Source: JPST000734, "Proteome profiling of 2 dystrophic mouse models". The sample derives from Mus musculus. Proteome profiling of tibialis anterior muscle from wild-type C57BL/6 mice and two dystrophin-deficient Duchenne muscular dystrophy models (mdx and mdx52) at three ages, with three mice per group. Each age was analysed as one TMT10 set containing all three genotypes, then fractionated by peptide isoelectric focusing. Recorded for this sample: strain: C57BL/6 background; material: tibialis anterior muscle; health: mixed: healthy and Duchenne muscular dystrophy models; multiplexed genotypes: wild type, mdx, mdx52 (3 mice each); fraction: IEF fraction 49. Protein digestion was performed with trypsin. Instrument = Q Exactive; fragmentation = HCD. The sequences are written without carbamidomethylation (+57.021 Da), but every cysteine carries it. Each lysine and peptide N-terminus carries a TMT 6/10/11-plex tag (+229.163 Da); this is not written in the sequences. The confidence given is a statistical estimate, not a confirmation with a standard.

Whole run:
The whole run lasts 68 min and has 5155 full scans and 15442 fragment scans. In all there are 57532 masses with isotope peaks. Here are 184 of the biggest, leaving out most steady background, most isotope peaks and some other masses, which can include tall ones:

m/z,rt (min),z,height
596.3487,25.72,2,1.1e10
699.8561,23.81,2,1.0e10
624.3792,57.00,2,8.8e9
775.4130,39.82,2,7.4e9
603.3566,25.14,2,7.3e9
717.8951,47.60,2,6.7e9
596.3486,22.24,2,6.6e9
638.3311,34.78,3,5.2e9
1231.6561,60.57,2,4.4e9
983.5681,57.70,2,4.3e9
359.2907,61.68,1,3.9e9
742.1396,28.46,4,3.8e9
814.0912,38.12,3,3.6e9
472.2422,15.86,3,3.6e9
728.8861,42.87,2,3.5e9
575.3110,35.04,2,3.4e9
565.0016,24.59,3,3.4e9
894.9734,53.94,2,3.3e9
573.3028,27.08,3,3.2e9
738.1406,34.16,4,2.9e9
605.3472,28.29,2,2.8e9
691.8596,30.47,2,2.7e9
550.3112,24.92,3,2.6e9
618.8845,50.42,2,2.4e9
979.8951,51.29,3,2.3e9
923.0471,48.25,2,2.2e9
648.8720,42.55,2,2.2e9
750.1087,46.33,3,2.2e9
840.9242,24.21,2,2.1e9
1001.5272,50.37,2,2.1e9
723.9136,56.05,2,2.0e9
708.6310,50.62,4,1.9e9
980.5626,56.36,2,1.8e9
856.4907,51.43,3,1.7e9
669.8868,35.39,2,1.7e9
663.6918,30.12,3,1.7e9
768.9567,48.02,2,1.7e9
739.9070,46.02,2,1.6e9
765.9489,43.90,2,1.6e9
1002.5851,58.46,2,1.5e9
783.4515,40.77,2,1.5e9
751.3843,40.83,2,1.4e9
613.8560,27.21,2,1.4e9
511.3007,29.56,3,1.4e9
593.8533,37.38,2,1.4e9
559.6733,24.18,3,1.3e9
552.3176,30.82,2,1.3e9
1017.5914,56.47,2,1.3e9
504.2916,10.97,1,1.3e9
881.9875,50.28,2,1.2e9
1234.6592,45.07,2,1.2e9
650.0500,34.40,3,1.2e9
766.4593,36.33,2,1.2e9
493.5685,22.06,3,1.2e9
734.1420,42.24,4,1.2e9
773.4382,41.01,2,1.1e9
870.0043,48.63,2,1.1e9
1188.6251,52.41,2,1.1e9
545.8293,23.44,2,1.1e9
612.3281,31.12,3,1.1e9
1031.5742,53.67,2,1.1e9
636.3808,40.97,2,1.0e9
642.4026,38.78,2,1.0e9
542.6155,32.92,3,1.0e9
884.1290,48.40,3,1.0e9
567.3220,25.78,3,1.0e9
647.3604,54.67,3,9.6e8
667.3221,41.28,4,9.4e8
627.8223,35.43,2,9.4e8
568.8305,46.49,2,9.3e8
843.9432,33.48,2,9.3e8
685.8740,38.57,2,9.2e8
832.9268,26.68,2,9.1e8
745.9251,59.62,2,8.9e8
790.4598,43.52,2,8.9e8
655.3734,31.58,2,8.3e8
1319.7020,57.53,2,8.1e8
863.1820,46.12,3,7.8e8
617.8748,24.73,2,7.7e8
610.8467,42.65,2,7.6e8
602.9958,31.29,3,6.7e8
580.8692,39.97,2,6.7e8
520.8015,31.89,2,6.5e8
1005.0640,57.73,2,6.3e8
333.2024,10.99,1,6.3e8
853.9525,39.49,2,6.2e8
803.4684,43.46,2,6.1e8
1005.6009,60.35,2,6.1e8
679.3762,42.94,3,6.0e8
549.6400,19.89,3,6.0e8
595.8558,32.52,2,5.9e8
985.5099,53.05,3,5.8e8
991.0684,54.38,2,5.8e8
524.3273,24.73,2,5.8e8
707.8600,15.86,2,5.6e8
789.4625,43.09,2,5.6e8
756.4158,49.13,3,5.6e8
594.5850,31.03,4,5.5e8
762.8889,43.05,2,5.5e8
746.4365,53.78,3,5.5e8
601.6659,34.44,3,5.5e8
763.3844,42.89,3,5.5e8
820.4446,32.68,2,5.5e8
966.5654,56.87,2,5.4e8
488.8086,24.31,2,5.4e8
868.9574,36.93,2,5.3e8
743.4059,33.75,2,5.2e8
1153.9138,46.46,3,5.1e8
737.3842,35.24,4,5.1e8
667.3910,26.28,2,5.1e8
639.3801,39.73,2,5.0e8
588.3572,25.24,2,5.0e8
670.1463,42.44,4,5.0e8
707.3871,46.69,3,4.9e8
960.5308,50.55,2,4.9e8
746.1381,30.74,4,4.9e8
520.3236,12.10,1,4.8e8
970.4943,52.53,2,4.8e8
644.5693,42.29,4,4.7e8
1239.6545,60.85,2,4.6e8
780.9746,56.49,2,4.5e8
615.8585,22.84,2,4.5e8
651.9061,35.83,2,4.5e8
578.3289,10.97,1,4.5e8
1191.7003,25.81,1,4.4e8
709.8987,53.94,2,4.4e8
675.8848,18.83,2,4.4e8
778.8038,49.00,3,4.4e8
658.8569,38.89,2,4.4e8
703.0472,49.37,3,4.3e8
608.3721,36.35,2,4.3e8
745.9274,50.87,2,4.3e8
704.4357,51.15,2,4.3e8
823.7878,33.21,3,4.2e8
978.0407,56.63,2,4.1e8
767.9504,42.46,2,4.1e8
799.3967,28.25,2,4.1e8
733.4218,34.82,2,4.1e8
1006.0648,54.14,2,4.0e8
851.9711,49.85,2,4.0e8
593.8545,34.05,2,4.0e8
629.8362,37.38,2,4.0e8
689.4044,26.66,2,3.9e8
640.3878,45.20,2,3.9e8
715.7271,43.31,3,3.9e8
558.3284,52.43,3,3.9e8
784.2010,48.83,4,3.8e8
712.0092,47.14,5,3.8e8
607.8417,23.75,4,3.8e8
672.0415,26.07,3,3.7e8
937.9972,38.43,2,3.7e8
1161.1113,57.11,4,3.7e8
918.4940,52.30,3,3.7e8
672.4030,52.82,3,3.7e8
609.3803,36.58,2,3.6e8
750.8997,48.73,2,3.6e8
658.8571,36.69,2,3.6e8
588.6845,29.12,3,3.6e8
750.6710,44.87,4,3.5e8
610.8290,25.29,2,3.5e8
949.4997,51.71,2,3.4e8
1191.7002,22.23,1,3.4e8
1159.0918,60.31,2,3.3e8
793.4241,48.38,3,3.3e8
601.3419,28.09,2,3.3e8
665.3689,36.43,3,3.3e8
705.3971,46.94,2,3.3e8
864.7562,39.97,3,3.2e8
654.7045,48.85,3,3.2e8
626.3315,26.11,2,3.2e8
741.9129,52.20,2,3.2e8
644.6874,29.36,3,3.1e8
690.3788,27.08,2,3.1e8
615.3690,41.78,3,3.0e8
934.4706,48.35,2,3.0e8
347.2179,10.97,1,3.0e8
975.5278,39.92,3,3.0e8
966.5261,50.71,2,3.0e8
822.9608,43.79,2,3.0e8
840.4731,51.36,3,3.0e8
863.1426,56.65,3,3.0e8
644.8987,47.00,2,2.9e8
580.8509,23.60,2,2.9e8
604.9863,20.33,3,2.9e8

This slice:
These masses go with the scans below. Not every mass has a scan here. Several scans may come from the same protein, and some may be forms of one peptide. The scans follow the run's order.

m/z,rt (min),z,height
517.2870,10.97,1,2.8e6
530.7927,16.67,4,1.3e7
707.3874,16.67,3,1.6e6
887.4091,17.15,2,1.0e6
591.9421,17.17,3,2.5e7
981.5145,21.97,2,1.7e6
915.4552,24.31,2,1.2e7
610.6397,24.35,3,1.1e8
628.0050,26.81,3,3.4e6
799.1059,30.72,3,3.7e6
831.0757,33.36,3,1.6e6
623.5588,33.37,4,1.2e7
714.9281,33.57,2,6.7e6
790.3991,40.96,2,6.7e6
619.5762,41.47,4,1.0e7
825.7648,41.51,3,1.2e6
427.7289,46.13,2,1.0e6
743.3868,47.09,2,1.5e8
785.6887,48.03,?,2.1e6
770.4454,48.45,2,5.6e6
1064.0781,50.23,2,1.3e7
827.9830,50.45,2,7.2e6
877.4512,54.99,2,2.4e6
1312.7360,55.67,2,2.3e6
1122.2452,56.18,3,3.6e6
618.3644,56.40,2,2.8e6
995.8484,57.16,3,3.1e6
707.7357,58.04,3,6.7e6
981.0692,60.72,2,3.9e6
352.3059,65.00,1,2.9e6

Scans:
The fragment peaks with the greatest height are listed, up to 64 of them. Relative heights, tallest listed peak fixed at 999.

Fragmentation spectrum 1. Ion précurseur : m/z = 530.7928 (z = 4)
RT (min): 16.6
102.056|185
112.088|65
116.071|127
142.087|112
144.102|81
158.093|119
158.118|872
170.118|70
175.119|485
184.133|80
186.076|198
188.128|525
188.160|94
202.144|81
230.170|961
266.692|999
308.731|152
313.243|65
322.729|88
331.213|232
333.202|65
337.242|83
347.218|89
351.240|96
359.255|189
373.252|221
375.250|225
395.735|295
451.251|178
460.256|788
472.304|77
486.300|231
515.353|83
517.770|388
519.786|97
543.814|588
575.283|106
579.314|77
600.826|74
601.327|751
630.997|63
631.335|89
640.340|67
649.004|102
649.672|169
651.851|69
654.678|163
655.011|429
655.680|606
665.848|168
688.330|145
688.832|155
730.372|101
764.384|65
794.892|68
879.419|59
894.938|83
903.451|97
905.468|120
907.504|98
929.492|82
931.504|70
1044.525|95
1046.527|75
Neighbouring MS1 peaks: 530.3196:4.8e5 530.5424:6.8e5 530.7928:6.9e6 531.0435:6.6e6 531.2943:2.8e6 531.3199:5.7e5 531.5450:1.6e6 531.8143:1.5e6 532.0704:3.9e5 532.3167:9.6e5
Proposed peptide: GKTPEDDEEEKR 99%
Source protein: Mitochondrial inner membrane m-AAA protease component paraplegin (Spg7, Q3ULF4)
Peaks accounted for: {"102.056": "imm E", "112.088": "imm R-NH3", "158.093": "y1-NH3", "175.119": "y1", "230.170": "intact tag", "266.692": "y2^2", "322.729": "b2^2", "331.213": "y3^2", "373.252": "b3^2", "395.735": "y4^2", "451.251": "y5-H2O^2", "460.256": "y5^2", "486.300": "b5^2", "515.353": "y2-NH3", "517.770": "y6^2", "543.814": "b6^2", "575.283": "y7^2", "601.327": "b7^2", "665.848": "b8^2", "688.330": "y9^2", "688.832": "y9^2 13C", "730.372": "b9^2", "794.892": "b10^2"}

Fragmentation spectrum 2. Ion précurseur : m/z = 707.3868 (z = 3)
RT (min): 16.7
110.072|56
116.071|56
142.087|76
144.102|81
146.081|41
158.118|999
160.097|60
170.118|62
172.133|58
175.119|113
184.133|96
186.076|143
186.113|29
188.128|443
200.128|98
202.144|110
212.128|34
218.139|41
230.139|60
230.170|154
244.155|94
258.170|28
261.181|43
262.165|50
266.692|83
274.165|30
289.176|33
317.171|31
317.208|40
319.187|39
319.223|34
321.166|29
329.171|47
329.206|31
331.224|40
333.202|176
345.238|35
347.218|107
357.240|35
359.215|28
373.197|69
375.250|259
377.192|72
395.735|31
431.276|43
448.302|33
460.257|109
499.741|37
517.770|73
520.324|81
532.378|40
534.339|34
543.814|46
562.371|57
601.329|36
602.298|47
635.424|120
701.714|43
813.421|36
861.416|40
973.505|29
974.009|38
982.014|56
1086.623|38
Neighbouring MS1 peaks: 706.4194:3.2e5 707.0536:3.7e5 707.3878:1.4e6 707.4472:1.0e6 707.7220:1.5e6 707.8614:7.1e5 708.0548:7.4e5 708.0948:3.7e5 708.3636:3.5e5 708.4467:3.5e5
The same neutral mass as scan 1, at another charge and at about the same time. Shared peaks include that scan's b6^2, b7^2, y1, y2^2, y4^2, y5^2 and y6^2.
Proposed peptide: GKTPEDDEEEKR 90%
Source protein: Mitochondrial inner membrane m-AAA protease component paraplegin (Spg7, Q3ULF4)
Peaks accounted for: {"175.119": "y1", "230.170": "intact tag", "266.692": "y2^2", "395.735": "y4^2", "460.257": "y5^2", "517.770": "y6^2", "532.378": "y2", "543.814": "b6^2", "601.329": "b7^2", "701.714": "prec-NH3^3", "1086.623": "b6"}

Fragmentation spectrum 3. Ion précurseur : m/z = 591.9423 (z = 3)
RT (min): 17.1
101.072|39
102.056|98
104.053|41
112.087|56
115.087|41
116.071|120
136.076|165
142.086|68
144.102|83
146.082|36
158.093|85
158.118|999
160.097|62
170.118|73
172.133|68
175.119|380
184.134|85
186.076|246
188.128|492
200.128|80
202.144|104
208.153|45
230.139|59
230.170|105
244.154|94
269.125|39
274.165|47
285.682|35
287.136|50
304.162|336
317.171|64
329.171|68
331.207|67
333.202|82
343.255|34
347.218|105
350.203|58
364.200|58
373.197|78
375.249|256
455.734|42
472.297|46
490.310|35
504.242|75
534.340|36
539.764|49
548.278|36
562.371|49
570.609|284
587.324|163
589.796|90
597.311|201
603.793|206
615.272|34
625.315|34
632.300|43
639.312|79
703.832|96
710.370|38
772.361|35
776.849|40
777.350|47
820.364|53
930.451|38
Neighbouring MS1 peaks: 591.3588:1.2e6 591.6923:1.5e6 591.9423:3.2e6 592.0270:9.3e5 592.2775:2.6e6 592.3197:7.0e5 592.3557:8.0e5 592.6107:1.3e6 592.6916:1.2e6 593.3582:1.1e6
Proposed peptide: M[Oxidation]REEYGMQAEER 85%
Source protein: Synemin (Synm, Q70IV5)
Peaks accounted for: {"101.072": "imm Q", "102.056": "imm E", "104.053": "imm M", "112.087": "imm R-NH3", "136.076": "imm Y", "158.093": "y1-NH3", "175.119": "y1", "230.170": "intact tag", "287.136": "y2-NH3", "304.162": "y2", "504.242": "y4", "570.609": "prec-CH4SO^3", "615.272": "y5-NH3", "632.300": "y5", "820.364": "y7"}

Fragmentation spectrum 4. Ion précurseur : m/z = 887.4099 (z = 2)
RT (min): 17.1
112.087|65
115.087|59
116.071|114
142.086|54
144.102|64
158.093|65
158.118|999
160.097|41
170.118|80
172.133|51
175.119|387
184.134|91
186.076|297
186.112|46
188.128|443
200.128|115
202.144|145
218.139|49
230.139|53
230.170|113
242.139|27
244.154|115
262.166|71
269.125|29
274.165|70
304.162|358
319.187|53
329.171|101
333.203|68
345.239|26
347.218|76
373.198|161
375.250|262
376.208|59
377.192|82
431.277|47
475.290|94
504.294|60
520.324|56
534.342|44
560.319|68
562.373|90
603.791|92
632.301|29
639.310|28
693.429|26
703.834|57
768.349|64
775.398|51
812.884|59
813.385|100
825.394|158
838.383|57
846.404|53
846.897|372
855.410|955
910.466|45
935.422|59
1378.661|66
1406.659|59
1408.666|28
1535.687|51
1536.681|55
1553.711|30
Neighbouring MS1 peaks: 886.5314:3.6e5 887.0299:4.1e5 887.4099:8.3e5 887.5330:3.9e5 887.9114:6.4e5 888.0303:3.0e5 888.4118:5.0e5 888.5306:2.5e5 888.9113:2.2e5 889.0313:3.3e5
Same neutral mass as scan 3, in a different charge state and at about the same time. A modification may sit on another residue here, which would move the fragments between the two sites. Shared peaks include scan 3's y1, y2 and y5.
Proposed peptide: MREEYGM[Oxidation]QAEER 75%; or M[Oxidation]REEYGMQAEER 15%
Source protein: Synemin (Synm, Q70IV5)
Fragments explained for the first candidate: {"112.087": "imm R-NH3", "158.093": "y1-NH3", "175.119": "y1", "230.170": "intact tag", "304.162": "y2", "632.301": "y5", "775.398": "b4", "855.410": "prec-CH4SO^2", "935.422": "y8-CH4SO", "1406.659": "b10-CH4SO"}

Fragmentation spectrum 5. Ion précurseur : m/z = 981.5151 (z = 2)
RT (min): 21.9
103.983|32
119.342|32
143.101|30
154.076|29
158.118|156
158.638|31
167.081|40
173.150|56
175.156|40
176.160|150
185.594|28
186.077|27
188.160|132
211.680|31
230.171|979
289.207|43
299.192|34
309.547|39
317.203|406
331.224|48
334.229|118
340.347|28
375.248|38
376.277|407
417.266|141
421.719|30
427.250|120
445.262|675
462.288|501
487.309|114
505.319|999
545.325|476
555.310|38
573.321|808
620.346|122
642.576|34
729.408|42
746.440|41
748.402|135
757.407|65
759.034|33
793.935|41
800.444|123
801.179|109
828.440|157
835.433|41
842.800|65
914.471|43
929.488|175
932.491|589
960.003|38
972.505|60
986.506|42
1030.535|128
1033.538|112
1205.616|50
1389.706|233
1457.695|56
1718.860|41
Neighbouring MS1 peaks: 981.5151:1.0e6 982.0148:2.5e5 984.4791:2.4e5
Proposed peptide: SQQPSATTPSGADEK 99%
Source protein: 26S proteasome non-ATPase regulatory subunit 2 (Psmd2, Q8VDM4)
Peaks accounted for: {"230.171": "intact tag", "289.207": "a1", "317.203": "b1", "376.277": "y1", "417.266": "a2", "427.250": "b2-H2O", "445.262": "b2", "487.309": "y2-H2O", "505.319": "y2", "545.325": "a3", "555.310": "b3-H2O", "573.321": "b3", "620.346": "y3", "729.408": "a5", "748.402": "y5", "757.407": "b5", "800.444": "a6", "828.440": "b6", "835.433": "y6", "914.471": "y7-H2O", "929.488": "b7", "932.491": "y7", "972.505": "prec-H2O^2", "1030.535": "b8", "1033.538": "y8", "1205.616": "y10", "1389.706": "y12", "1457.695": "b13"}

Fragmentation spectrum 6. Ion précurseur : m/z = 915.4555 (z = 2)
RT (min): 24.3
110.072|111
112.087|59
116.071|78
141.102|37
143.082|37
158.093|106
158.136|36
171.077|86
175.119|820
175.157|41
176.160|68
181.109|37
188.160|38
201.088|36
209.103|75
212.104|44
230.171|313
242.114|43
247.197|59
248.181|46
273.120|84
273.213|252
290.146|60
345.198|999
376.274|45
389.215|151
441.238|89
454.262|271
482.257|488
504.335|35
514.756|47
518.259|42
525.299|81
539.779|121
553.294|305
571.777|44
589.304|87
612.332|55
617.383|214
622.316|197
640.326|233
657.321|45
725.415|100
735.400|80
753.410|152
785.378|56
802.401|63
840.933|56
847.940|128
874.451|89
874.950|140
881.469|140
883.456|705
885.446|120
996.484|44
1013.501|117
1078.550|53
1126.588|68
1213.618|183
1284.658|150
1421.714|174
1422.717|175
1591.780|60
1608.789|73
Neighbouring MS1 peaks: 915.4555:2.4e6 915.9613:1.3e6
Proposed peptide: DHASIQM[Oxidation]NVAEVDR 99%
Source protein: Small ribosomal subunit protein eS21 (Rps21, Q9CQR2)
Peaks accounted for: {"110.072": "imm H", "112.087": "imm R-NH3", "158.093": "y1-NH3", "175.119": "y1", "181.109": "internal-HA-CO", "201.088": "internal-AE", "209.103": "internal-HA", "230.171": "intact tag", "273.120": "y2-NH3", "290.146": "y2", "345.198": "b1", "389.215": "y3", "454.262": "a2", "482.257": "b2", "514.756": "b7^2", "518.259": "y4", "525.299": "a3", "553.294": "b3", "571.777": "b8^2", "612.332": "a4", "622.316": "b4-H2O", "640.326": "b4", "725.415": "a5", "735.400": "b5-H2O", "753.410": "b5", "785.378": "y7-NH3", "802.401": "y7", "881.469": "b6", "883.456": "prec-CH4SO^2", "885.446": "y8-CH4SO", "1013.501": "y9-CH4SO", "1078.550": "b8-CH4SO", "1126.588": "y10-CH4SO", "1213.618": "y11-CH4SO", "1284.658": "y12-CH4SO", "1421.714": "y13-CH4SO", "1422.717": "y13-CH4SO 13C"}

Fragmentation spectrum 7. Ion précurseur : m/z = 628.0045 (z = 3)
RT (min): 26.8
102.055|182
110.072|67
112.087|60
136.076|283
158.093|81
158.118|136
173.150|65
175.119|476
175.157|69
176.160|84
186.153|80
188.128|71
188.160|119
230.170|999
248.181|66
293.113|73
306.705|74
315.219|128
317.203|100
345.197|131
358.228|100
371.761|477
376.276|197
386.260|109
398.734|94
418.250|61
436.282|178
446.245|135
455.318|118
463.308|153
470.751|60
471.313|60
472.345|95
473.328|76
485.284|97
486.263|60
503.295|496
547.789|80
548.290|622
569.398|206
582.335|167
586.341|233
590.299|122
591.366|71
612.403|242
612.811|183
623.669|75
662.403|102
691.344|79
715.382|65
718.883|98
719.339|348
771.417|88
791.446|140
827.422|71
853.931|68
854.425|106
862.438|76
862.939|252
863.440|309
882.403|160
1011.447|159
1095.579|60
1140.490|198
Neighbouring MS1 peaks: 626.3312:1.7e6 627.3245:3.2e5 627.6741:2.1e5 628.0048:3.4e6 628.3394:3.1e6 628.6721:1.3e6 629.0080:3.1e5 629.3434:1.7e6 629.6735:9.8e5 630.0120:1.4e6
Proposed peptide: SEGSEYEEIPKR 50%; or SEGSEYEELPKR 50%
Source protein: Protein PRRC2A (Prrc2a, Q7TSC1)
Fragments explained for the first candidate: {"102.055": "imm E", "112.087": "imm R-NH3", "136.076": "imm Y", "158.093": "y1-NH3", "175.119": "y1", "230.170": "intact tag", "306.705": "y3-NH3^2", "315.219": "y3^2", "317.203": "b1", "371.761": "y4^2", "418.250": "a2", "436.282": "y5^2", "446.245": "b2", "582.335": "y7^2", "590.299": "b4", "612.403": "y3-NH3", "691.344": "a5", "718.883": "y10^2", "719.339": "b5", "882.403": "b6", "1011.447": "b7", "1140.490": "b8"}

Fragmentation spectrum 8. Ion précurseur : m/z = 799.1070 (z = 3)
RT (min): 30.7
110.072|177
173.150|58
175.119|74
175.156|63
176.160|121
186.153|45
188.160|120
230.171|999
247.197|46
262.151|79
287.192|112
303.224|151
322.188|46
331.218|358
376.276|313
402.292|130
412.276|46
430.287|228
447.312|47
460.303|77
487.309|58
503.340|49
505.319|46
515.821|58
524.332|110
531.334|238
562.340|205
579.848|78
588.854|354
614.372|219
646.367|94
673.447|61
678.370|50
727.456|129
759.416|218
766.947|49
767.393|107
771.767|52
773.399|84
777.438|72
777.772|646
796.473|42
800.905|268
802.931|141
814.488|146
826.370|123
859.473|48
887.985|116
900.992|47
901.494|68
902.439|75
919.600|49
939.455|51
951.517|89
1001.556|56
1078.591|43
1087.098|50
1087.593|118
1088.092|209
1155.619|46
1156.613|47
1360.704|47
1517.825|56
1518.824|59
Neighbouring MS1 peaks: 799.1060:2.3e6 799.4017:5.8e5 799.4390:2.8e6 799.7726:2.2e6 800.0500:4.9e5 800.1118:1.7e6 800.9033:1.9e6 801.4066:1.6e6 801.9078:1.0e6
Proposed peptide: TVTM[Oxidation]ISPEDEQKGEK 99%
Source protein: Uncharacterized protein KIAA0513 (Kiaa0513, Q8R0A7)
Peaks accounted for: {"230.171": "intact tag", "303.224": "a1", "331.218": "b1", "376.276": "y1", "402.292": "a2", "412.276": "b2-H2O", "430.287": "b2", "460.303": "y4^2", "487.309": "y2-H2O", "503.340": "a3", "505.319": "y2", "515.821": "y5-NH3^2", "524.332": "y5^2", "531.334": "b3", "562.340": "y3", "579.848": "y6-H2O^2", "588.854": "y6^2", "614.372": "b4-CH4SO", "646.367": "y7^2", "678.370": "b4", "727.456": "b5-CH4SO", "759.416": "y9^2", "777.772": "prec-CH4SO^3", "802.931": "y10^2", "814.488": "b6-CH4SO", "859.473": "y11^2", "919.600": "y4", "1155.619": "b9-CH4SO", "1156.613": "b9-CH4SO 13C", "1517.825": "y9", "1518.824": "y9 13C"}

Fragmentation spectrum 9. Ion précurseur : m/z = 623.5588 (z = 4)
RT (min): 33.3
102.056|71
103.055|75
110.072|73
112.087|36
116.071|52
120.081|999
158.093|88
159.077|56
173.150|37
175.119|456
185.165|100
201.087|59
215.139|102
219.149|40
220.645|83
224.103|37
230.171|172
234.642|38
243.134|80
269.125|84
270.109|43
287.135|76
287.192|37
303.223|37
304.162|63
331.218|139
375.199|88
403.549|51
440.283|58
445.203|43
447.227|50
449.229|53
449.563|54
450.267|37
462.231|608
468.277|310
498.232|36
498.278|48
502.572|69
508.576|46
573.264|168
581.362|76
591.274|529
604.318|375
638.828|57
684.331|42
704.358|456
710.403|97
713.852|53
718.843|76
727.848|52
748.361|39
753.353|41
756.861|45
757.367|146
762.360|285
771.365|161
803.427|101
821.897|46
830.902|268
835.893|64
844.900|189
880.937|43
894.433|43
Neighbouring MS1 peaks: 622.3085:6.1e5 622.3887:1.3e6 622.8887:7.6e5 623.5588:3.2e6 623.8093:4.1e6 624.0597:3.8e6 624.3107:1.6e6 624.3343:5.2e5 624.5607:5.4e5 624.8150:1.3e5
Proposed peptide: THIEQ[Deamidated]RPDCSSFVIESAER 98%
Source protein: Myosin-binding protein C, fast-type (Mybpc2, Q5XKE0)
Peaks accounted for: {"102.056": "imm E", "110.072": "imm H", "112.087": "imm R-NH3", "120.081": "imm F", "158.093": "y1-NH3", "159.077": "internal-SA", "175.119": "y1", "201.087": "internal-AE", "215.139": "internal-IE-CO", "230.171": "intact tag", "234.642": "b2^2", "243.134": "internal-IE", "287.135": "y2-NH3", "303.223": "a1", "304.162": "y2", "331.218": "b1", "375.199": "y3", "440.283": "a2", "445.203": "y4-NH3", "450.267": "b2-H2O", "462.231": "y4", "468.277": "b2", "498.232": "internal-Q[Deamidated]RPD", "498.278": "b6^2", "573.264": "y5-H2O", "581.362": "b3", "591.274": "y5", "604.318": "b8^2", "684.331": "b9^2", "704.358": "y6", "710.403": "b4", "718.843": "b10-H2O^2", "727.848": "b10^2", "762.360": "b11-H2O^2", "771.365": "b11^2", "803.427": "y7", "835.893": "b12-H2O^2", "844.900": "b12^2", "894.433": "b13^2"}

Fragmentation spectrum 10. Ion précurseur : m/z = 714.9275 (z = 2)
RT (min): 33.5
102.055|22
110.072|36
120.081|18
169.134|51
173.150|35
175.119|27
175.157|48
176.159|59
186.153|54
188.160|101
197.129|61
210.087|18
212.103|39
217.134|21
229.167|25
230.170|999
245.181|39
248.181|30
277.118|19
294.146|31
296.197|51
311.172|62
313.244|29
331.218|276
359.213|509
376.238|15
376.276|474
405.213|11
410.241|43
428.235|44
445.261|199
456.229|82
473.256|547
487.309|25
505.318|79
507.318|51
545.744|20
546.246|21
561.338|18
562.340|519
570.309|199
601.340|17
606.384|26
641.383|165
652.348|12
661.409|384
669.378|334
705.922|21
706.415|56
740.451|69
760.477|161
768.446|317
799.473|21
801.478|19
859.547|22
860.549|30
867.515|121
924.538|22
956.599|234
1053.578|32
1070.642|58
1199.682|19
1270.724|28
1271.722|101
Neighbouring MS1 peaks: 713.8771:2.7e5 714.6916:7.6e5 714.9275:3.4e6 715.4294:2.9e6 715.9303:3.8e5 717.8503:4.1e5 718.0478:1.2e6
Proposed peptide: ENPVVVGEK 99%
Source protein: AN1-type zinc finger protein 6 (Zfand6, Q9DCH6)
Peaks accounted for: {"102.055": "imm E", "169.134": "internal-PV-CO", "197.129": "internal-PV", "212.103": "internal-NP", "230.170": "intact tag", "296.197": "internal-PVV", "311.172": "internal-NPV", "331.218": "a1", "359.213": "b1", "376.276": "y1", "410.241": "internal-NPVV", "445.261": "a2", "456.229": "b2-NH3", "473.256": "b2", "487.309": "y2-H2O", "505.318": "y2", "562.340": "y3", "570.309": "b3", "641.383": "a4", "652.348": "b4-NH3", "661.409": "y4", "669.378": "b4", "705.922": "prec-H2O^2", "706.415": "prec-NH3^2", "740.451": "a5", "760.477": "y5", "768.446": "b5", "859.547": "y6", "867.515": "b6", "924.538": "b7", "956.599": "y7", "1053.578": "b8", "1070.642": "y8"}

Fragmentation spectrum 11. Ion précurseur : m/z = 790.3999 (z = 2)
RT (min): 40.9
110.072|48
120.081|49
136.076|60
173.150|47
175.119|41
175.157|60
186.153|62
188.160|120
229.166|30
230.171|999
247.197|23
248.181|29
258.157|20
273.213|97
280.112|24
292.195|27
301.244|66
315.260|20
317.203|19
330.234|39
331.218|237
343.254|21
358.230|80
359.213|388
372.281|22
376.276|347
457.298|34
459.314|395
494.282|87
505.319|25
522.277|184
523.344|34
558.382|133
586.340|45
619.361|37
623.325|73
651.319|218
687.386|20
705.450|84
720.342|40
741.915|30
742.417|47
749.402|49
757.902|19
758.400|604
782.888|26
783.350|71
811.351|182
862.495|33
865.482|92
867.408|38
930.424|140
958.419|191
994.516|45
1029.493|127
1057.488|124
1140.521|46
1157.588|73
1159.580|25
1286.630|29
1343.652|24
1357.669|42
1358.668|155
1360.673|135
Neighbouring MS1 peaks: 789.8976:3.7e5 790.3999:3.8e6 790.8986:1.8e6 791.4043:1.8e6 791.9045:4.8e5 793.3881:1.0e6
Proposed peptide: EYECFVM[Oxidation]K 99%
Source protein: Beta-taxilin (Txlnb, Q8VBT1)
Peaks accounted for: {"120.081": "imm F", "136.076": "imm Y", "230.171": "intact tag", "331.218": "a1", "359.213": "b1", "376.276": "y1", "459.314": "y2-CH4SO", "494.282": "a2", "522.277": "b2", "558.382": "y3-CH4SO", "623.325": "a3", "651.319": "b3", "705.450": "y4-CH4SO", "758.400": "prec-CH4SO^2", "783.350": "a4", "811.351": "b4", "865.482": "y5-CH4SO", "930.424": "a5", "958.419": "b5", "1029.493": "a6", "1057.488": "b6", "1140.521": "b7-CH4SO", "1157.588": "y7-CH4SO"}

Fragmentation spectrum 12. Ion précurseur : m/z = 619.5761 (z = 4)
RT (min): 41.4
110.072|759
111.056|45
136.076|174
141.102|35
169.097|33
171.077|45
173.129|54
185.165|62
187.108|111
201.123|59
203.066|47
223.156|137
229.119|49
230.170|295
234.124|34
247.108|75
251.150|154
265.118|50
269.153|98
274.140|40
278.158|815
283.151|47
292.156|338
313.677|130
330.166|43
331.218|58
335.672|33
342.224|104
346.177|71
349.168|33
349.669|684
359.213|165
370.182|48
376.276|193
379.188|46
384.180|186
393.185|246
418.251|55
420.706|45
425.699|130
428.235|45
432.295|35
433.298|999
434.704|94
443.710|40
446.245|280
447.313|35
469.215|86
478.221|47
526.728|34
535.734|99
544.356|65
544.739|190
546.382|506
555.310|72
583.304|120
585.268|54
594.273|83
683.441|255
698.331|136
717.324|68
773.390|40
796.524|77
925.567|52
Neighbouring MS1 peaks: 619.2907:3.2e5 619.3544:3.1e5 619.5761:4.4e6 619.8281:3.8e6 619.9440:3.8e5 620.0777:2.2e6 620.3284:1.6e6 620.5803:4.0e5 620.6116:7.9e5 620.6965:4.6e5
Proposed peptide: ESHDSTSN[Deamidated]VYTVELHIGK 95%
Source protein: Myosin-binding protein C, fast-type (Mybpc2, Q5XKE0)
Peaks accounted for: {"110.072": "imm H", "136.076": "imm Y", "173.129": "internal-TV-CO", "201.123": "internal-TV", "203.066": "internal-DS", "223.156": "internal-LH-CO", "229.119": "internal-VE", "230.170": "intact tag", "247.108": "internal-YT-H2O", "251.150": "internal-LH", "265.118": "internal-YT", "283.151": "b3-H2O^2", "292.156": "b3^2", "330.166": "internal-TVE", "331.218": "a1", "342.224": "y4^2", "349.669": "b4^2", "359.213": "b1", "376.276": "y1", "384.180": "b5-H2O^2", "393.185": "b5^2", "418.251": "a2", "428.235": "b2-H2O", "433.298": "y2", "434.704": "b6-H2O^2", "443.710": "b6^2", "446.245": "b2", "478.221": "b7-H2O^2", "535.734": "b8-H2O^2", "544.739": "b8^2", "546.382": "y3", "555.310": "a3", "583.304": "b3", "585.268": "b9-H2O^2", "594.273": "b9^2", "683.441": "y4", "698.331": "b4", "717.324": "b11-H2O^2", "796.524": "y5", "925.567": "y6"}

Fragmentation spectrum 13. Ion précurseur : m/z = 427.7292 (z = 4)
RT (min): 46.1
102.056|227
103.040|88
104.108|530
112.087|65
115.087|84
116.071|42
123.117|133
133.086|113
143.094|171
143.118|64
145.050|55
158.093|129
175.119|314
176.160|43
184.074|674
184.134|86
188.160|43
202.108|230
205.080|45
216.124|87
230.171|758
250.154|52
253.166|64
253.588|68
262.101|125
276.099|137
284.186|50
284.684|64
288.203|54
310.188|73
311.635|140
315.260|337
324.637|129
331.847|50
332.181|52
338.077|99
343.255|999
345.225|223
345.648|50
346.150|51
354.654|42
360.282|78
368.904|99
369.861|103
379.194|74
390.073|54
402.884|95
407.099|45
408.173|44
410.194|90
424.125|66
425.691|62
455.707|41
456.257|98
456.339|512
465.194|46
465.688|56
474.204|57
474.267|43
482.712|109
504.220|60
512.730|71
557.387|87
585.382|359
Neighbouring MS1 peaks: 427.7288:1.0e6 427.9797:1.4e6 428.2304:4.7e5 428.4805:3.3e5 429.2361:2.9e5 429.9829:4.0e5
Proposed peptide: LIEVNGQNVEGLR with a calcium ion in place of two protons (+37.947 Da) (unlocalised) 90%
Source protein: Na(+)/H(+) exchange regulatory cofactor NHE-RF2 (Nherf2, Q9JHL1)
Peaks accounted for: {"102.056": "imm E", "112.087": "imm R-NH3", "158.093": "y1-NH3", "175.119": "y1", "230.171": "intact tag", "288.203": "y2", "315.260": "a1", "343.255": "b1", "345.225": "y3", "354.654": "y6-NH3^2", "455.707": "y8^2", "456.339": "b2", "504.220": "y9-NH3^2", "512.730": "y9^2", "557.387": "a3", "585.382": "b3"}

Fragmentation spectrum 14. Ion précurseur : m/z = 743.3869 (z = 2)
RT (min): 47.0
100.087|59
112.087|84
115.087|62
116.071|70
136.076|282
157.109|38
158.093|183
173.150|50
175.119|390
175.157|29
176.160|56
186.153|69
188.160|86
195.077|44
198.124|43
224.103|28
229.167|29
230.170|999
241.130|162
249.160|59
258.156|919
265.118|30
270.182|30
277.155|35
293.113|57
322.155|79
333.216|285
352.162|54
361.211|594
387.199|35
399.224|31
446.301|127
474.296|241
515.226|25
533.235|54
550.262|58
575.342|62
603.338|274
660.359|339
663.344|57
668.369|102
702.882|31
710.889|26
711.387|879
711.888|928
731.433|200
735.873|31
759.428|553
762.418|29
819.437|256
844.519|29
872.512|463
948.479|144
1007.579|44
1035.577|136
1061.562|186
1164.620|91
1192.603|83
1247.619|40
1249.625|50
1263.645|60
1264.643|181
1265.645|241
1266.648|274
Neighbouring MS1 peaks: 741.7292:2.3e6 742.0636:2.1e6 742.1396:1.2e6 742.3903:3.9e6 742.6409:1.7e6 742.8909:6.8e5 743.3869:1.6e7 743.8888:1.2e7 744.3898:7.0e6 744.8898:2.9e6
Proposed peptide: MIEGVLYEM[Oxidation]R 99%
Source protein: Myosin-binding protein C, fast-type (Mybpc2, Q5XKE0)
Peaks accounted for: {"112.087": "imm R-NH3", "136.076": "imm Y", "157.109": "y1-H2O", "158.093": "y1-NH3", "175.119": "y1", "230.170": "intact tag", "258.156": "y2-CH4SO", "270.182": "internal-GVL", "322.155": "y2", "333.216": "a1", "361.211": "b1", "387.199": "y3-CH4SO", "399.224": "internal-IEGV", "446.301": "a2", "474.296": "b2", "550.262": "y4-CH4SO", "575.342": "a3", "603.338": "b3", "660.359": "b4", "663.344": "y5-CH4SO", "711.387": "prec-CH4SO^2", "711.888": "prec-CH4SO^2 13C", "731.433": "a5", "759.428": "b5", "762.418": "y6-CH4SO", "819.437": "y7-CH4SO", "844.519": "a6", "872.512": "b6", "948.479": "y8-CH4SO", "1007.579": "a7", "1035.577": "b7", "1061.562": "y9-CH4SO", "1164.620": "b8"}

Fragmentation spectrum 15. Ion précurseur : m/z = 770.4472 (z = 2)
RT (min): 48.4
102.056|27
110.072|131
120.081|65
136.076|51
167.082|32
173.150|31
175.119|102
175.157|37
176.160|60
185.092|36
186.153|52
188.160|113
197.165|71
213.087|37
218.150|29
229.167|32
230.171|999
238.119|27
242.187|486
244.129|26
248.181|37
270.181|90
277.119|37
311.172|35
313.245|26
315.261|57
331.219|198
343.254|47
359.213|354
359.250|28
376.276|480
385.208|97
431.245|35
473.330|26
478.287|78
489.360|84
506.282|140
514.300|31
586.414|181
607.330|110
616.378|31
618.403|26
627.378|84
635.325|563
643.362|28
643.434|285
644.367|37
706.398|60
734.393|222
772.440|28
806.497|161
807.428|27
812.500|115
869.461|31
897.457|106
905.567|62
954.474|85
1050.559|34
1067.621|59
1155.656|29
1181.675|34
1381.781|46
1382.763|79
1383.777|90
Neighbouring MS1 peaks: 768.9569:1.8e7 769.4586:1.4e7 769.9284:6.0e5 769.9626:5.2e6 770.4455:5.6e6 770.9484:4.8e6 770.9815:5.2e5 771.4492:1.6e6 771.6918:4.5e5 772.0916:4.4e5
Proposed peptide: EFEVYGPIK 99%
Source protein: U1 small nuclear ribonucleoprotein 70 kDa (Snrnp70, Q62376)
Peaks accounted for: {"102.056": "imm E", "120.081": "imm F", "136.076": "imm Y", "230.171": "intact tag", "277.119": "internal-FE", "331.219": "a1", "359.213": "b1", "359.250": "y1-NH3", "376.276": "y1", "478.287": "a2", "489.360": "y2", "506.282": "b2", "586.414": "y3", "607.330": "a3", "635.325": "b3", "643.434": "y4", "706.398": "a4", "734.393": "b4", "806.497": "y5", "869.461": "a5", "897.457": "b5", "905.567": "y6", "954.474": "b6", "1181.675": "y8"}

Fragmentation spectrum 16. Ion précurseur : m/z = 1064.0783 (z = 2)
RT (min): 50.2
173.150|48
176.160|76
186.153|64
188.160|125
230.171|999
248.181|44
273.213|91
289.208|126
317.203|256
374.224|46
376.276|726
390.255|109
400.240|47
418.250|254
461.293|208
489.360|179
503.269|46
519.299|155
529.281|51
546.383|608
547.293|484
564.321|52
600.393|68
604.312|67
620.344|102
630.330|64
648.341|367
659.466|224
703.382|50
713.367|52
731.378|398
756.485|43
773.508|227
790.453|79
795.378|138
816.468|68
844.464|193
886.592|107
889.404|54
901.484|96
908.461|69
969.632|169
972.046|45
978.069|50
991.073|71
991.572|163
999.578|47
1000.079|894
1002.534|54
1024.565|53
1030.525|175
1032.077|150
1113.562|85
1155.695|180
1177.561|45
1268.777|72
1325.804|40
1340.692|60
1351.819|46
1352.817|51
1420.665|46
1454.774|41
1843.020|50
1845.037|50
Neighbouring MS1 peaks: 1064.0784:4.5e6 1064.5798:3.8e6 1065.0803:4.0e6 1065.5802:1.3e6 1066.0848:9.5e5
Proposed peptide: STETM[Oxidation]IGEM[Oxidation]INLGLK 99%
Source protein: Synemin (Synm, Q70IV5)
Peaks accounted for: {"230.171": "intact tag", "289.208": "a1", "317.203": "b1", "376.276": "y1", "390.255": "a2", "400.240": "b2-H2O", "418.250": "b2", "489.360": "y2", "519.299": "a3", "529.281": "b3-H2O", "546.383": "y3", "547.293": "b3", "620.344": "a4", "630.330": "b4-H2O", "648.341": "b4", "659.466": "y4", "731.378": "b5-CH4SO", "756.485": "y5-NH3", "773.508": "y5", "795.378": "b5", "844.464": "b6-CH4SO", "886.592": "y6", "901.484": "b7-CH4SO", "908.461": "b6", "969.632": "y7-CH4SO", "1030.525": "b8-CH4SO", "1032.077": "prec-CH4SO^2", "1155.695": "y9-CH4SO", "1177.561": "b9-CH4SO", "1268.777": "y10-CH4SO"}

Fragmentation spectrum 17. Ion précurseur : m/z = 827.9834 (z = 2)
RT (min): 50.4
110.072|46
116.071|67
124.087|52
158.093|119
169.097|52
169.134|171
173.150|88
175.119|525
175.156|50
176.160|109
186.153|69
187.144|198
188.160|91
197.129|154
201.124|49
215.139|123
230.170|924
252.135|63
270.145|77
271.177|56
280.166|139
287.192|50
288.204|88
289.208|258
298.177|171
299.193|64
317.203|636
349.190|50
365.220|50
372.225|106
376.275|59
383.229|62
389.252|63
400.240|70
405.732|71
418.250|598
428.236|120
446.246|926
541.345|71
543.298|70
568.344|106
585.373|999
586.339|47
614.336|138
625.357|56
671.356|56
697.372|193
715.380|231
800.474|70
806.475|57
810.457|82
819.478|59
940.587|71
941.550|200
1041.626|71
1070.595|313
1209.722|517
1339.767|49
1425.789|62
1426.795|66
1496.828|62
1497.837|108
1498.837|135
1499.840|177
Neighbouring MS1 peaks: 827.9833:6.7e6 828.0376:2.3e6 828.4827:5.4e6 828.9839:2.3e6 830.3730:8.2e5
Proposed peptide: SEPATLLQ[Deamidated]PVTIR 99%
Source protein: Myosin-binding protein C, fast-type (Mybpc2, Q5XKE0)
Peaks accounted for: {"158.093": "y1-NH3", "169.097": "internal-PA", "169.134": "internal-PV-CO", "175.119": "y1", "187.144": "internal-TL-CO", "197.129": "internal-PV", "201.124": "internal-VT", "215.139": "internal-TL", "230.170": "intact tag", "252.135": "internal-PAT-H2O", "270.145": "internal-PAT", "271.177": "y2-NH3", "280.166": "internal-PVT-H2O", "288.204": "y2", "289.208": "a1", "298.177": "internal-PVT", "317.203": "b1", "372.225": "y3-NH3", "383.229": "internal-PATL", "389.252": "y3", "418.250": "a2", "428.236": "b2-H2O", "446.246": "b2", "543.298": "b3", "568.344": "y5-NH3", "585.373": "y5", "586.339": "a4", "614.336": "b4", "625.357": "internal-PATLLQ[Deamidated]", "697.372": "b5-H2O", "715.380": "b5", "810.457": "b6-H2O", "819.478": "prec-NH3^2", "940.587": "y8", "941.550": "b7", "1041.626": "y9", "1070.595": "b8", "1209.722": "y11"}

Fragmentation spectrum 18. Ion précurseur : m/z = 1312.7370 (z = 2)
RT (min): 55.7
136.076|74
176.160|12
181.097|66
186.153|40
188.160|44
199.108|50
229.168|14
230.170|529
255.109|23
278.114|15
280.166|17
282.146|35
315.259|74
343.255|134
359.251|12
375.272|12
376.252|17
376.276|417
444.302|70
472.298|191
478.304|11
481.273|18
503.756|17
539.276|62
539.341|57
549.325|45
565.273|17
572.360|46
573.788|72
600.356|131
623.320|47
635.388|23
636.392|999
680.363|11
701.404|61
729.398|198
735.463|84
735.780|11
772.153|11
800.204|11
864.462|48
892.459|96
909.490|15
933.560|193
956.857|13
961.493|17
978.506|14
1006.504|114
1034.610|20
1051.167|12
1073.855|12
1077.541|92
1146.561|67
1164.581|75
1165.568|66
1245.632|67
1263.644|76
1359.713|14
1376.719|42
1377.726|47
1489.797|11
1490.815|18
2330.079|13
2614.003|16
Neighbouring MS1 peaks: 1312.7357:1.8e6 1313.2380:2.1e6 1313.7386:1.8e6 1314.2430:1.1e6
Proposed peptide: LEQEYNASVILTTPTVPYK 99%
Source protein: Translation factor Guf1, mitochondrial (Guf1, Q8C3X4)
Peaks accounted for: {"136.076": "imm Y", "181.097": "internal-TP-H2O", "199.108": "internal-TP", "230.170": "intact tag", "278.114": "internal-YN", "315.259": "a1", "343.255": "b1", "359.251": "y1-NH3", "376.276": "y1", "444.302": "a2", "472.298": "b2", "539.341": "y2", "572.360": "a3", "600.356": "b3", "636.392": "y3", "701.404": "a4", "729.398": "b4", "735.463": "y4", "864.462": "a5", "892.459": "b5", "933.560": "y6", "978.506": "a6", "1006.504": "b6", "1034.610": "y7", "1077.541": "b7", "1146.561": "b8-H2O", "1164.581": "b8", "1245.632": "b9-H2O", "1263.644": "b9", "1359.713": "b10-NH3", "1376.719": "b10", "1377.726": "b10 13C", "1489.797": "b11"}

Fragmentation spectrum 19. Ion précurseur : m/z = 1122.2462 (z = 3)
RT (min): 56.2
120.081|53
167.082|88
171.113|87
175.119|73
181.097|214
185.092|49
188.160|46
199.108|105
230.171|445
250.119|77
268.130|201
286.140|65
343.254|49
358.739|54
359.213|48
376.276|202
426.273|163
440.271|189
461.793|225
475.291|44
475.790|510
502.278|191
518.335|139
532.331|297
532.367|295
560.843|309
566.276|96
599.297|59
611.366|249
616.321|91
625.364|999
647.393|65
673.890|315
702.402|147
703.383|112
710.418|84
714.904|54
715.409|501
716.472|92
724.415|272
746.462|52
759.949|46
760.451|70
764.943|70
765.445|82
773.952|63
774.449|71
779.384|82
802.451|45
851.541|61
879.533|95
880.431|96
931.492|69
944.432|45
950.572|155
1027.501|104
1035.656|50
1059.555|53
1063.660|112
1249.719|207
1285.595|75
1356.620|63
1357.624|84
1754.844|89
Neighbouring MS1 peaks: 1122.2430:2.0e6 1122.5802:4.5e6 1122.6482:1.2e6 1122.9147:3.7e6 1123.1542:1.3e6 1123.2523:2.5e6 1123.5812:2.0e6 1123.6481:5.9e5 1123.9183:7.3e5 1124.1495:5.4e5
Proposed peptide: EKYAIGEPTVPSTLAEEFTYNPFM[Oxidation]R 99%
Source protein: Hydroxyacylglutathione hydrolase, mitochondrial (Hagh, Q99KB8)
Peaks accounted for: {"120.081": "imm F", "167.082": "internal-PS-H2O", "171.113": "internal-IG", "175.119": "y1", "181.097": "internal-PT-H2O", "185.092": "internal-PS", "199.108": "internal-PT", "230.171": "intact tag", "268.130": "internal-PST-H2O", "286.140": "internal-PST", "358.739": "b2^2", "359.213": "b1", "440.271": "b3^2", "475.790": "b4^2", "502.278": "y4-CH4SO", "532.331": "b5^2", "560.843": "b6^2", "566.276": "y4", "616.321": "y5-CH4SO", "625.364": "b7^2", "673.890": "b8^2", "715.409": "b9-H2O^2", "716.472": "b2", "724.415": "b9^2", "764.943": "b10-H2O^2", "765.445": "b10-H2O^2 13C", "773.952": "b10^2", "774.449": "b10^2 13C", "779.384": "y6-CH4SO", "851.541": "a3", "879.533": "b3", "880.431": "y7-CH4SO", "944.432": "y7", "950.572": "b4", "1027.501": "y8-CH4SO", "1035.656": "a5", "1063.660": "b5", "1249.719": "b7", "1356.620": "y11-CH4SO", "1357.624": "y11-CH4SO 13C", "1754.844": "y15-CH4SO"}

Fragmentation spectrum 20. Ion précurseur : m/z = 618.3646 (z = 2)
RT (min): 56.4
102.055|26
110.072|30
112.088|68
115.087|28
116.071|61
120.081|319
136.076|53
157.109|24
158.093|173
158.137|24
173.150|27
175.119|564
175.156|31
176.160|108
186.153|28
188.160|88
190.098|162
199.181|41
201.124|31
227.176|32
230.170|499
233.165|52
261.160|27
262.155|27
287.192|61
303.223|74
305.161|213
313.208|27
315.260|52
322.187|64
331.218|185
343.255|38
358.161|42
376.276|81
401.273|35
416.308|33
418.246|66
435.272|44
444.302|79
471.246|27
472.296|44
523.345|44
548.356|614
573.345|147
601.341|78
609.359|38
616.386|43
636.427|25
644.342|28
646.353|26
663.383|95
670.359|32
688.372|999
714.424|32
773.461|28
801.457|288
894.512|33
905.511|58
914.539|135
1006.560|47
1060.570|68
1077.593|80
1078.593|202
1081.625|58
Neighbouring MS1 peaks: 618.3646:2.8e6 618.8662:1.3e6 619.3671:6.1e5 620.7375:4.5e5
Proposed peptide: TLEDILFR 99%
Source protein: Fibrinogen gamma chain (Fgg, Q8VCM7)
Peaks accounted for: {"102.055": "imm E", "112.088": "imm R-NH3", "120.081": "imm F", "157.109": "y1-H2O", "158.093": "y1-NH3", "175.119": "y1", "199.181": "internal-IL-CO", "227.176": "internal-IL", "230.170": "intact tag", "233.165": "internal-LF-CO", "261.160": "internal-LF", "303.223": "a1", "305.161": "y2-NH3", "322.187": "y2", "331.218": "b1", "358.161": "internal-LED", "416.308": "a2", "418.246": "y3-NH3", "435.272": "y3", "444.302": "b2", "471.246": "internal-LEDI", "548.356": "y4", "573.345": "b3", "609.359": "prec-H2O^2", "646.353": "y5-NH3", "663.383": "y5", "670.359": "b4-H2O", "688.372": "b4", "773.461": "a5", "801.457": "b5", "905.511": "y7", "914.539": "b6"}

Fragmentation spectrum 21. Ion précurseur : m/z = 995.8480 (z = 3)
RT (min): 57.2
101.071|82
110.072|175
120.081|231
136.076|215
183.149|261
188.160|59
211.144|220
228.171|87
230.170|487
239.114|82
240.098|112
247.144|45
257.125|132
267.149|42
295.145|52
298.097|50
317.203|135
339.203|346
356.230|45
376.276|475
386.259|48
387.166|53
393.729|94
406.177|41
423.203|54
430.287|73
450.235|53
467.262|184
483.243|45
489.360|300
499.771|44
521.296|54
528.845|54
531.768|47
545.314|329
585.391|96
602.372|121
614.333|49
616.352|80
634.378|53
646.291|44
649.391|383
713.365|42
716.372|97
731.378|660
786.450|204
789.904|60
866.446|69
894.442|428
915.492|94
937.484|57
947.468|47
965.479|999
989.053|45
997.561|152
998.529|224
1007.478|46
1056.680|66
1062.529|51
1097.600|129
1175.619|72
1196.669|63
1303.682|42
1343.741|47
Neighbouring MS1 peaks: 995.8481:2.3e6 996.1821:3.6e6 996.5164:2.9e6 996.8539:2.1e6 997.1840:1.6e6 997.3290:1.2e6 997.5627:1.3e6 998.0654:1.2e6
Proposed peptide: SLDADYAPLQQFFVVM[Oxidation]EHCLK 99%
Source protein: RUN and FYVE domain-containing protein 1 (Rufy1, Q8BIJ7)
Peaks accounted for: {"101.071": "imm Q", "110.072": "imm H", "120.081": "imm F", "136.076": "imm Y", "183.149": "internal-PL-CO", "211.144": "internal-PL", "230.170": "intact tag", "247.144": "internal-FV", "257.125": "internal-QQ", "267.149": "internal-FF-CO", "295.145": "internal-FF", "298.097": "internal-HC", "317.203": "b1", "339.203": "internal-PLQ", "376.276": "y1", "393.729": "y4^2", "423.203": "internal-QFF", "430.287": "b2", "467.262": "internal-PLQQ", "489.360": "y2", "499.771": "y6-CH4SO^2", "531.768": "y6^2", "545.314": "b3", "614.333": "internal-PLQQF", "616.352": "b4", "649.391": "y3", "713.365": "b5-H2O", "731.378": "b5", "786.450": "y4", "866.446": "a6", "894.442": "b6", "915.492": "y5", "937.484": "a7", "947.468": "b7-H2O", "965.479": "b7", "998.529": "y6-CH4SO", "1062.529": "b8", "1097.600": "y7-CH4SO", "1175.619": "b9", "1196.669": "y8-CH4SO", "1303.682": "b10", "1343.741": "y9-CH4SO"}

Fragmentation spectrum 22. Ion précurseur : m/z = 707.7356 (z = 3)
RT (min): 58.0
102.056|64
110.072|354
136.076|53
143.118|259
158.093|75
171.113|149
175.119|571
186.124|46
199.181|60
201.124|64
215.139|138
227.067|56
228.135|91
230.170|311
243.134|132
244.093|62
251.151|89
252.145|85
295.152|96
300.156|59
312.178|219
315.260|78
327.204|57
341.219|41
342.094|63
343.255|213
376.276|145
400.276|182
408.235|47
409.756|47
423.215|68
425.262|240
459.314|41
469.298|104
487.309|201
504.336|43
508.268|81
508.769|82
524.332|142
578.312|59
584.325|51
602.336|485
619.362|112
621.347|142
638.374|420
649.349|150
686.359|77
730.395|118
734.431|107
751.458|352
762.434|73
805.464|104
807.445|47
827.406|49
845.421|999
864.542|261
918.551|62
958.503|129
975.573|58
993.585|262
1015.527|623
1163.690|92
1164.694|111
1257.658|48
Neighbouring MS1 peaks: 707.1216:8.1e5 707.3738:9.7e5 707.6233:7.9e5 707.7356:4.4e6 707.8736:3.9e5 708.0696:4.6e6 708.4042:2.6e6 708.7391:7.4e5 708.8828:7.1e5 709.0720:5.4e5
Proposed peptide: IGSDQDLGIELLNVLHR 99%
Source protein: HEAT repeat-containing protein 5A (Heatr5a, Q5PRF0)
Peaks accounted for: {"102.056": "imm E", "110.072": "imm H", "143.118": "internal-LG-CO", "158.093": "y1-NH3", "171.113": "internal-LG", "175.119": "y1", "215.139": "internal-IE-CO", "228.135": "internal-LN", "230.170": "intact tag", "243.134": "internal-IE", "244.093": "internal-DQ", "251.151": "internal-LH", "295.152": "y2-NH3", "300.156": "internal-GIE", "312.178": "y2", "315.260": "a1", "327.204": "internal-LNV", "341.219": "internal-LLN", "343.255": "b1", "400.276": "b2", "408.235": "y3-NH3", "425.262": "y3", "459.314": "a3", "469.298": "b3-H2O", "487.309": "b3", "524.332": "y4", "584.325": "b4-H2O", "602.336": "b4", "621.347": "y5-NH3", "638.374": "y5", "730.395": "b5", "734.431": "y6-NH3", "751.458": "y6", "827.406": "b6-H2O", "845.421": "b6", "864.542": "y7", "958.503": "b7", "975.573": "y8-H2O", "993.585": "y8", "1015.527": "b8", "1163.690": "y10", "1164.694": "y10 13C", "1257.658": "b10"}

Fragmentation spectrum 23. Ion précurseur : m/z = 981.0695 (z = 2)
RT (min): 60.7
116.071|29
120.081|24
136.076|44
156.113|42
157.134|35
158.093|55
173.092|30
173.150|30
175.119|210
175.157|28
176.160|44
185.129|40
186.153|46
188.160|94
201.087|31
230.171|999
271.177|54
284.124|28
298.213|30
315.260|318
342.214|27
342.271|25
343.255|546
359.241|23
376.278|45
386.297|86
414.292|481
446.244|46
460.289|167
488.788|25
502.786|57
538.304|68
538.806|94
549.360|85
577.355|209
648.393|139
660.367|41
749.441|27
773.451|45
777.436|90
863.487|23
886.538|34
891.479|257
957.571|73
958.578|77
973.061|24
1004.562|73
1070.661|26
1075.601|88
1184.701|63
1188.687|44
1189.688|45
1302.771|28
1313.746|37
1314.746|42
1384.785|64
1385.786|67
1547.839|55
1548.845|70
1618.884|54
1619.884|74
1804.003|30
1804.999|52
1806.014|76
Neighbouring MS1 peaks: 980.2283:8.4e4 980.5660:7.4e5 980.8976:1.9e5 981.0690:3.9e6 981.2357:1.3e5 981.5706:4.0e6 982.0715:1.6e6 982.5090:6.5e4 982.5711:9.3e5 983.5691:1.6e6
Proposed peptide: LAYAENIALLAETALR 99%
Source protein: Phosphoinositide 3-kinase regulatory subunit 4 (Pik3r4, Q8VD65)
Peaks accounted for: {"136.076": "imm Y", "157.134": "internal-IA-CO", "158.093": "y1-NH3", "173.092": "internal-TA", "175.119": "y1", "185.129": "internal-IA", "201.087": "internal-AE", "230.171": "intact tag", "271.177": "y2-NH3", "298.213": "internal-IAL", "315.260": "a1", "342.214": "y3-NH3", "343.255": "b1", "359.241": "y3", "386.297": "a2", "414.292": "b2", "460.289": "y4", "549.360": "a3", "577.355": "b3", "648.393": "b4", "660.367": "y6", "749.441": "a5", "773.451": "y7", "777.436": "b5", "863.487": "a6", "886.538": "y8", "891.479": "b6", "957.571": "y9", "958.578": "y9 13C", "1004.562": "b7", "1070.661": "y10", "1075.601": "b8", "1184.701": "y11", "1188.687": "b9", "1189.688": "b9 13C", "1313.746": "y12", "1314.746": "y12 13C", "1384.785": "y13", "1385.786": "y13 13C", "1547.839": "y14", "1548.845": "y14 13C", "1618.884": "y15", "1619.884": "y15 13C"}

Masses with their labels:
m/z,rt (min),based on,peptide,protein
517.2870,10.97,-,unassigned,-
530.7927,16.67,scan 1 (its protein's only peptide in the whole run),GKTPEDDEEEKR,Spg7 (rests on one peptide)
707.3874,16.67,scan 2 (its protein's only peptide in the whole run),GKTPEDDEEEKR,Spg7 (rests on one peptide)
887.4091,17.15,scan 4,MREEYGM[Oxidation]QAEER (site uncertain),Synm
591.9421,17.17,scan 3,M[Oxidation]REEYGMQAEER,Synm
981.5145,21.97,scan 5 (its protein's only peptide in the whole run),SQQPSATTPSGADEK,Psmd2 (rests on one peptide)
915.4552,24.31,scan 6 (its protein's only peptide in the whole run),DHASIQM[Oxidation]NVAEVDR,Rps21 (rests on one peptide)
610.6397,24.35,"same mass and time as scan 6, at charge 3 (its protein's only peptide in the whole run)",DHASIQM[Oxidation]NVAEVDR,Rps21 (rests on one peptide)
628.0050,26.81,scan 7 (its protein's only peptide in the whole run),SEGSEYEEIPKR (I or L uncertain),Prrc2a (rests on one peptide)
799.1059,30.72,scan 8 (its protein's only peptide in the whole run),TVTM[Oxidation]ISPEDEQKGEK,Kiaa0513 (rests on one peptide)
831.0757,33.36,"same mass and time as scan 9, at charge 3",THIEQ[Deamidated]RPDCSSFVIESAER,Mybpc2
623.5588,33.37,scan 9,THIEQ[Deamidated]RPDCSSFVIESAER,Mybpc2
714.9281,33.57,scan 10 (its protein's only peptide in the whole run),ENPVVVGEK,Zfand6 (rests on one peptide)
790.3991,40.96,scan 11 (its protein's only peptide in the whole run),EYECFVM[Oxidation]K,Txlnb (rests on one peptide)
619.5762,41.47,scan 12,ESHDSTSN[Deamidated]VYTVELHIGK,Mybpc2
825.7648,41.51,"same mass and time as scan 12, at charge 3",ESHDSTSN[Deamidated]VYTVELHIGK,Mybpc2
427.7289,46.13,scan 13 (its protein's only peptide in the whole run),LIEVNGQNVEGLR + a calcium ion in place of two protons (+37.947 Da) (site open),Nherf2 (rests on one peptide)
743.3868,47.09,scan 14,MIEGVLYEM[Oxidation]R,Mybpc2
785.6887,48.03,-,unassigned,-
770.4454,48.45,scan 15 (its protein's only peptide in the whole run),EFEVYGPIK,Snrnp70 (rests on one peptide)
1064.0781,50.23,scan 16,STETM[Oxidation]IGEM[Oxidation]INLGLK,Synm
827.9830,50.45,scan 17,SEPATLLQ[Deamidated]PVTIR,Mybpc2
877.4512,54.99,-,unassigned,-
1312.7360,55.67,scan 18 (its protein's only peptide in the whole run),LEQEYNASVILTTPTVPYK,Guf1 (rests on one peptide)
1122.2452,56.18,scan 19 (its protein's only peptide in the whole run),EKYAIGEPTVPSTLAEEFTYNPFM[Oxidation]R,Hagh (rests on one peptide)
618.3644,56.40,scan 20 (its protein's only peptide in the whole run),TLEDILFR,Fgg (rests on one peptide)
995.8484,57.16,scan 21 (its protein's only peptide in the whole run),SLDADYAPLQQFFVVM[Oxidation]EHCLK,Rufy1 (rests on one peptide)
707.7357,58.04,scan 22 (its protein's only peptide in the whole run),IGSDQDLGIELLNVLHR,Heatr5a (rests on one peptide)
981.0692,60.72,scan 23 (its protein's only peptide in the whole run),LAYAENIALLAETALR,Pik3r4 (rests on one peptide)
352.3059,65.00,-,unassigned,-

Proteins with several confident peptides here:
- Scans 3, 4 and 16: 2 peptides of Synemin (Synm, Q70IV5). These scans cover residues 258-269 and 723-737 of its 1561 residues.
- Scans 9, 12, 14 and 17: 4 peptides of Myosin-binding protein C, fast-type (Mybpc2, Q5XKE0). These scans cover residues 104-121, 587-605, 698-707 and 815-827 of its 1136 residues.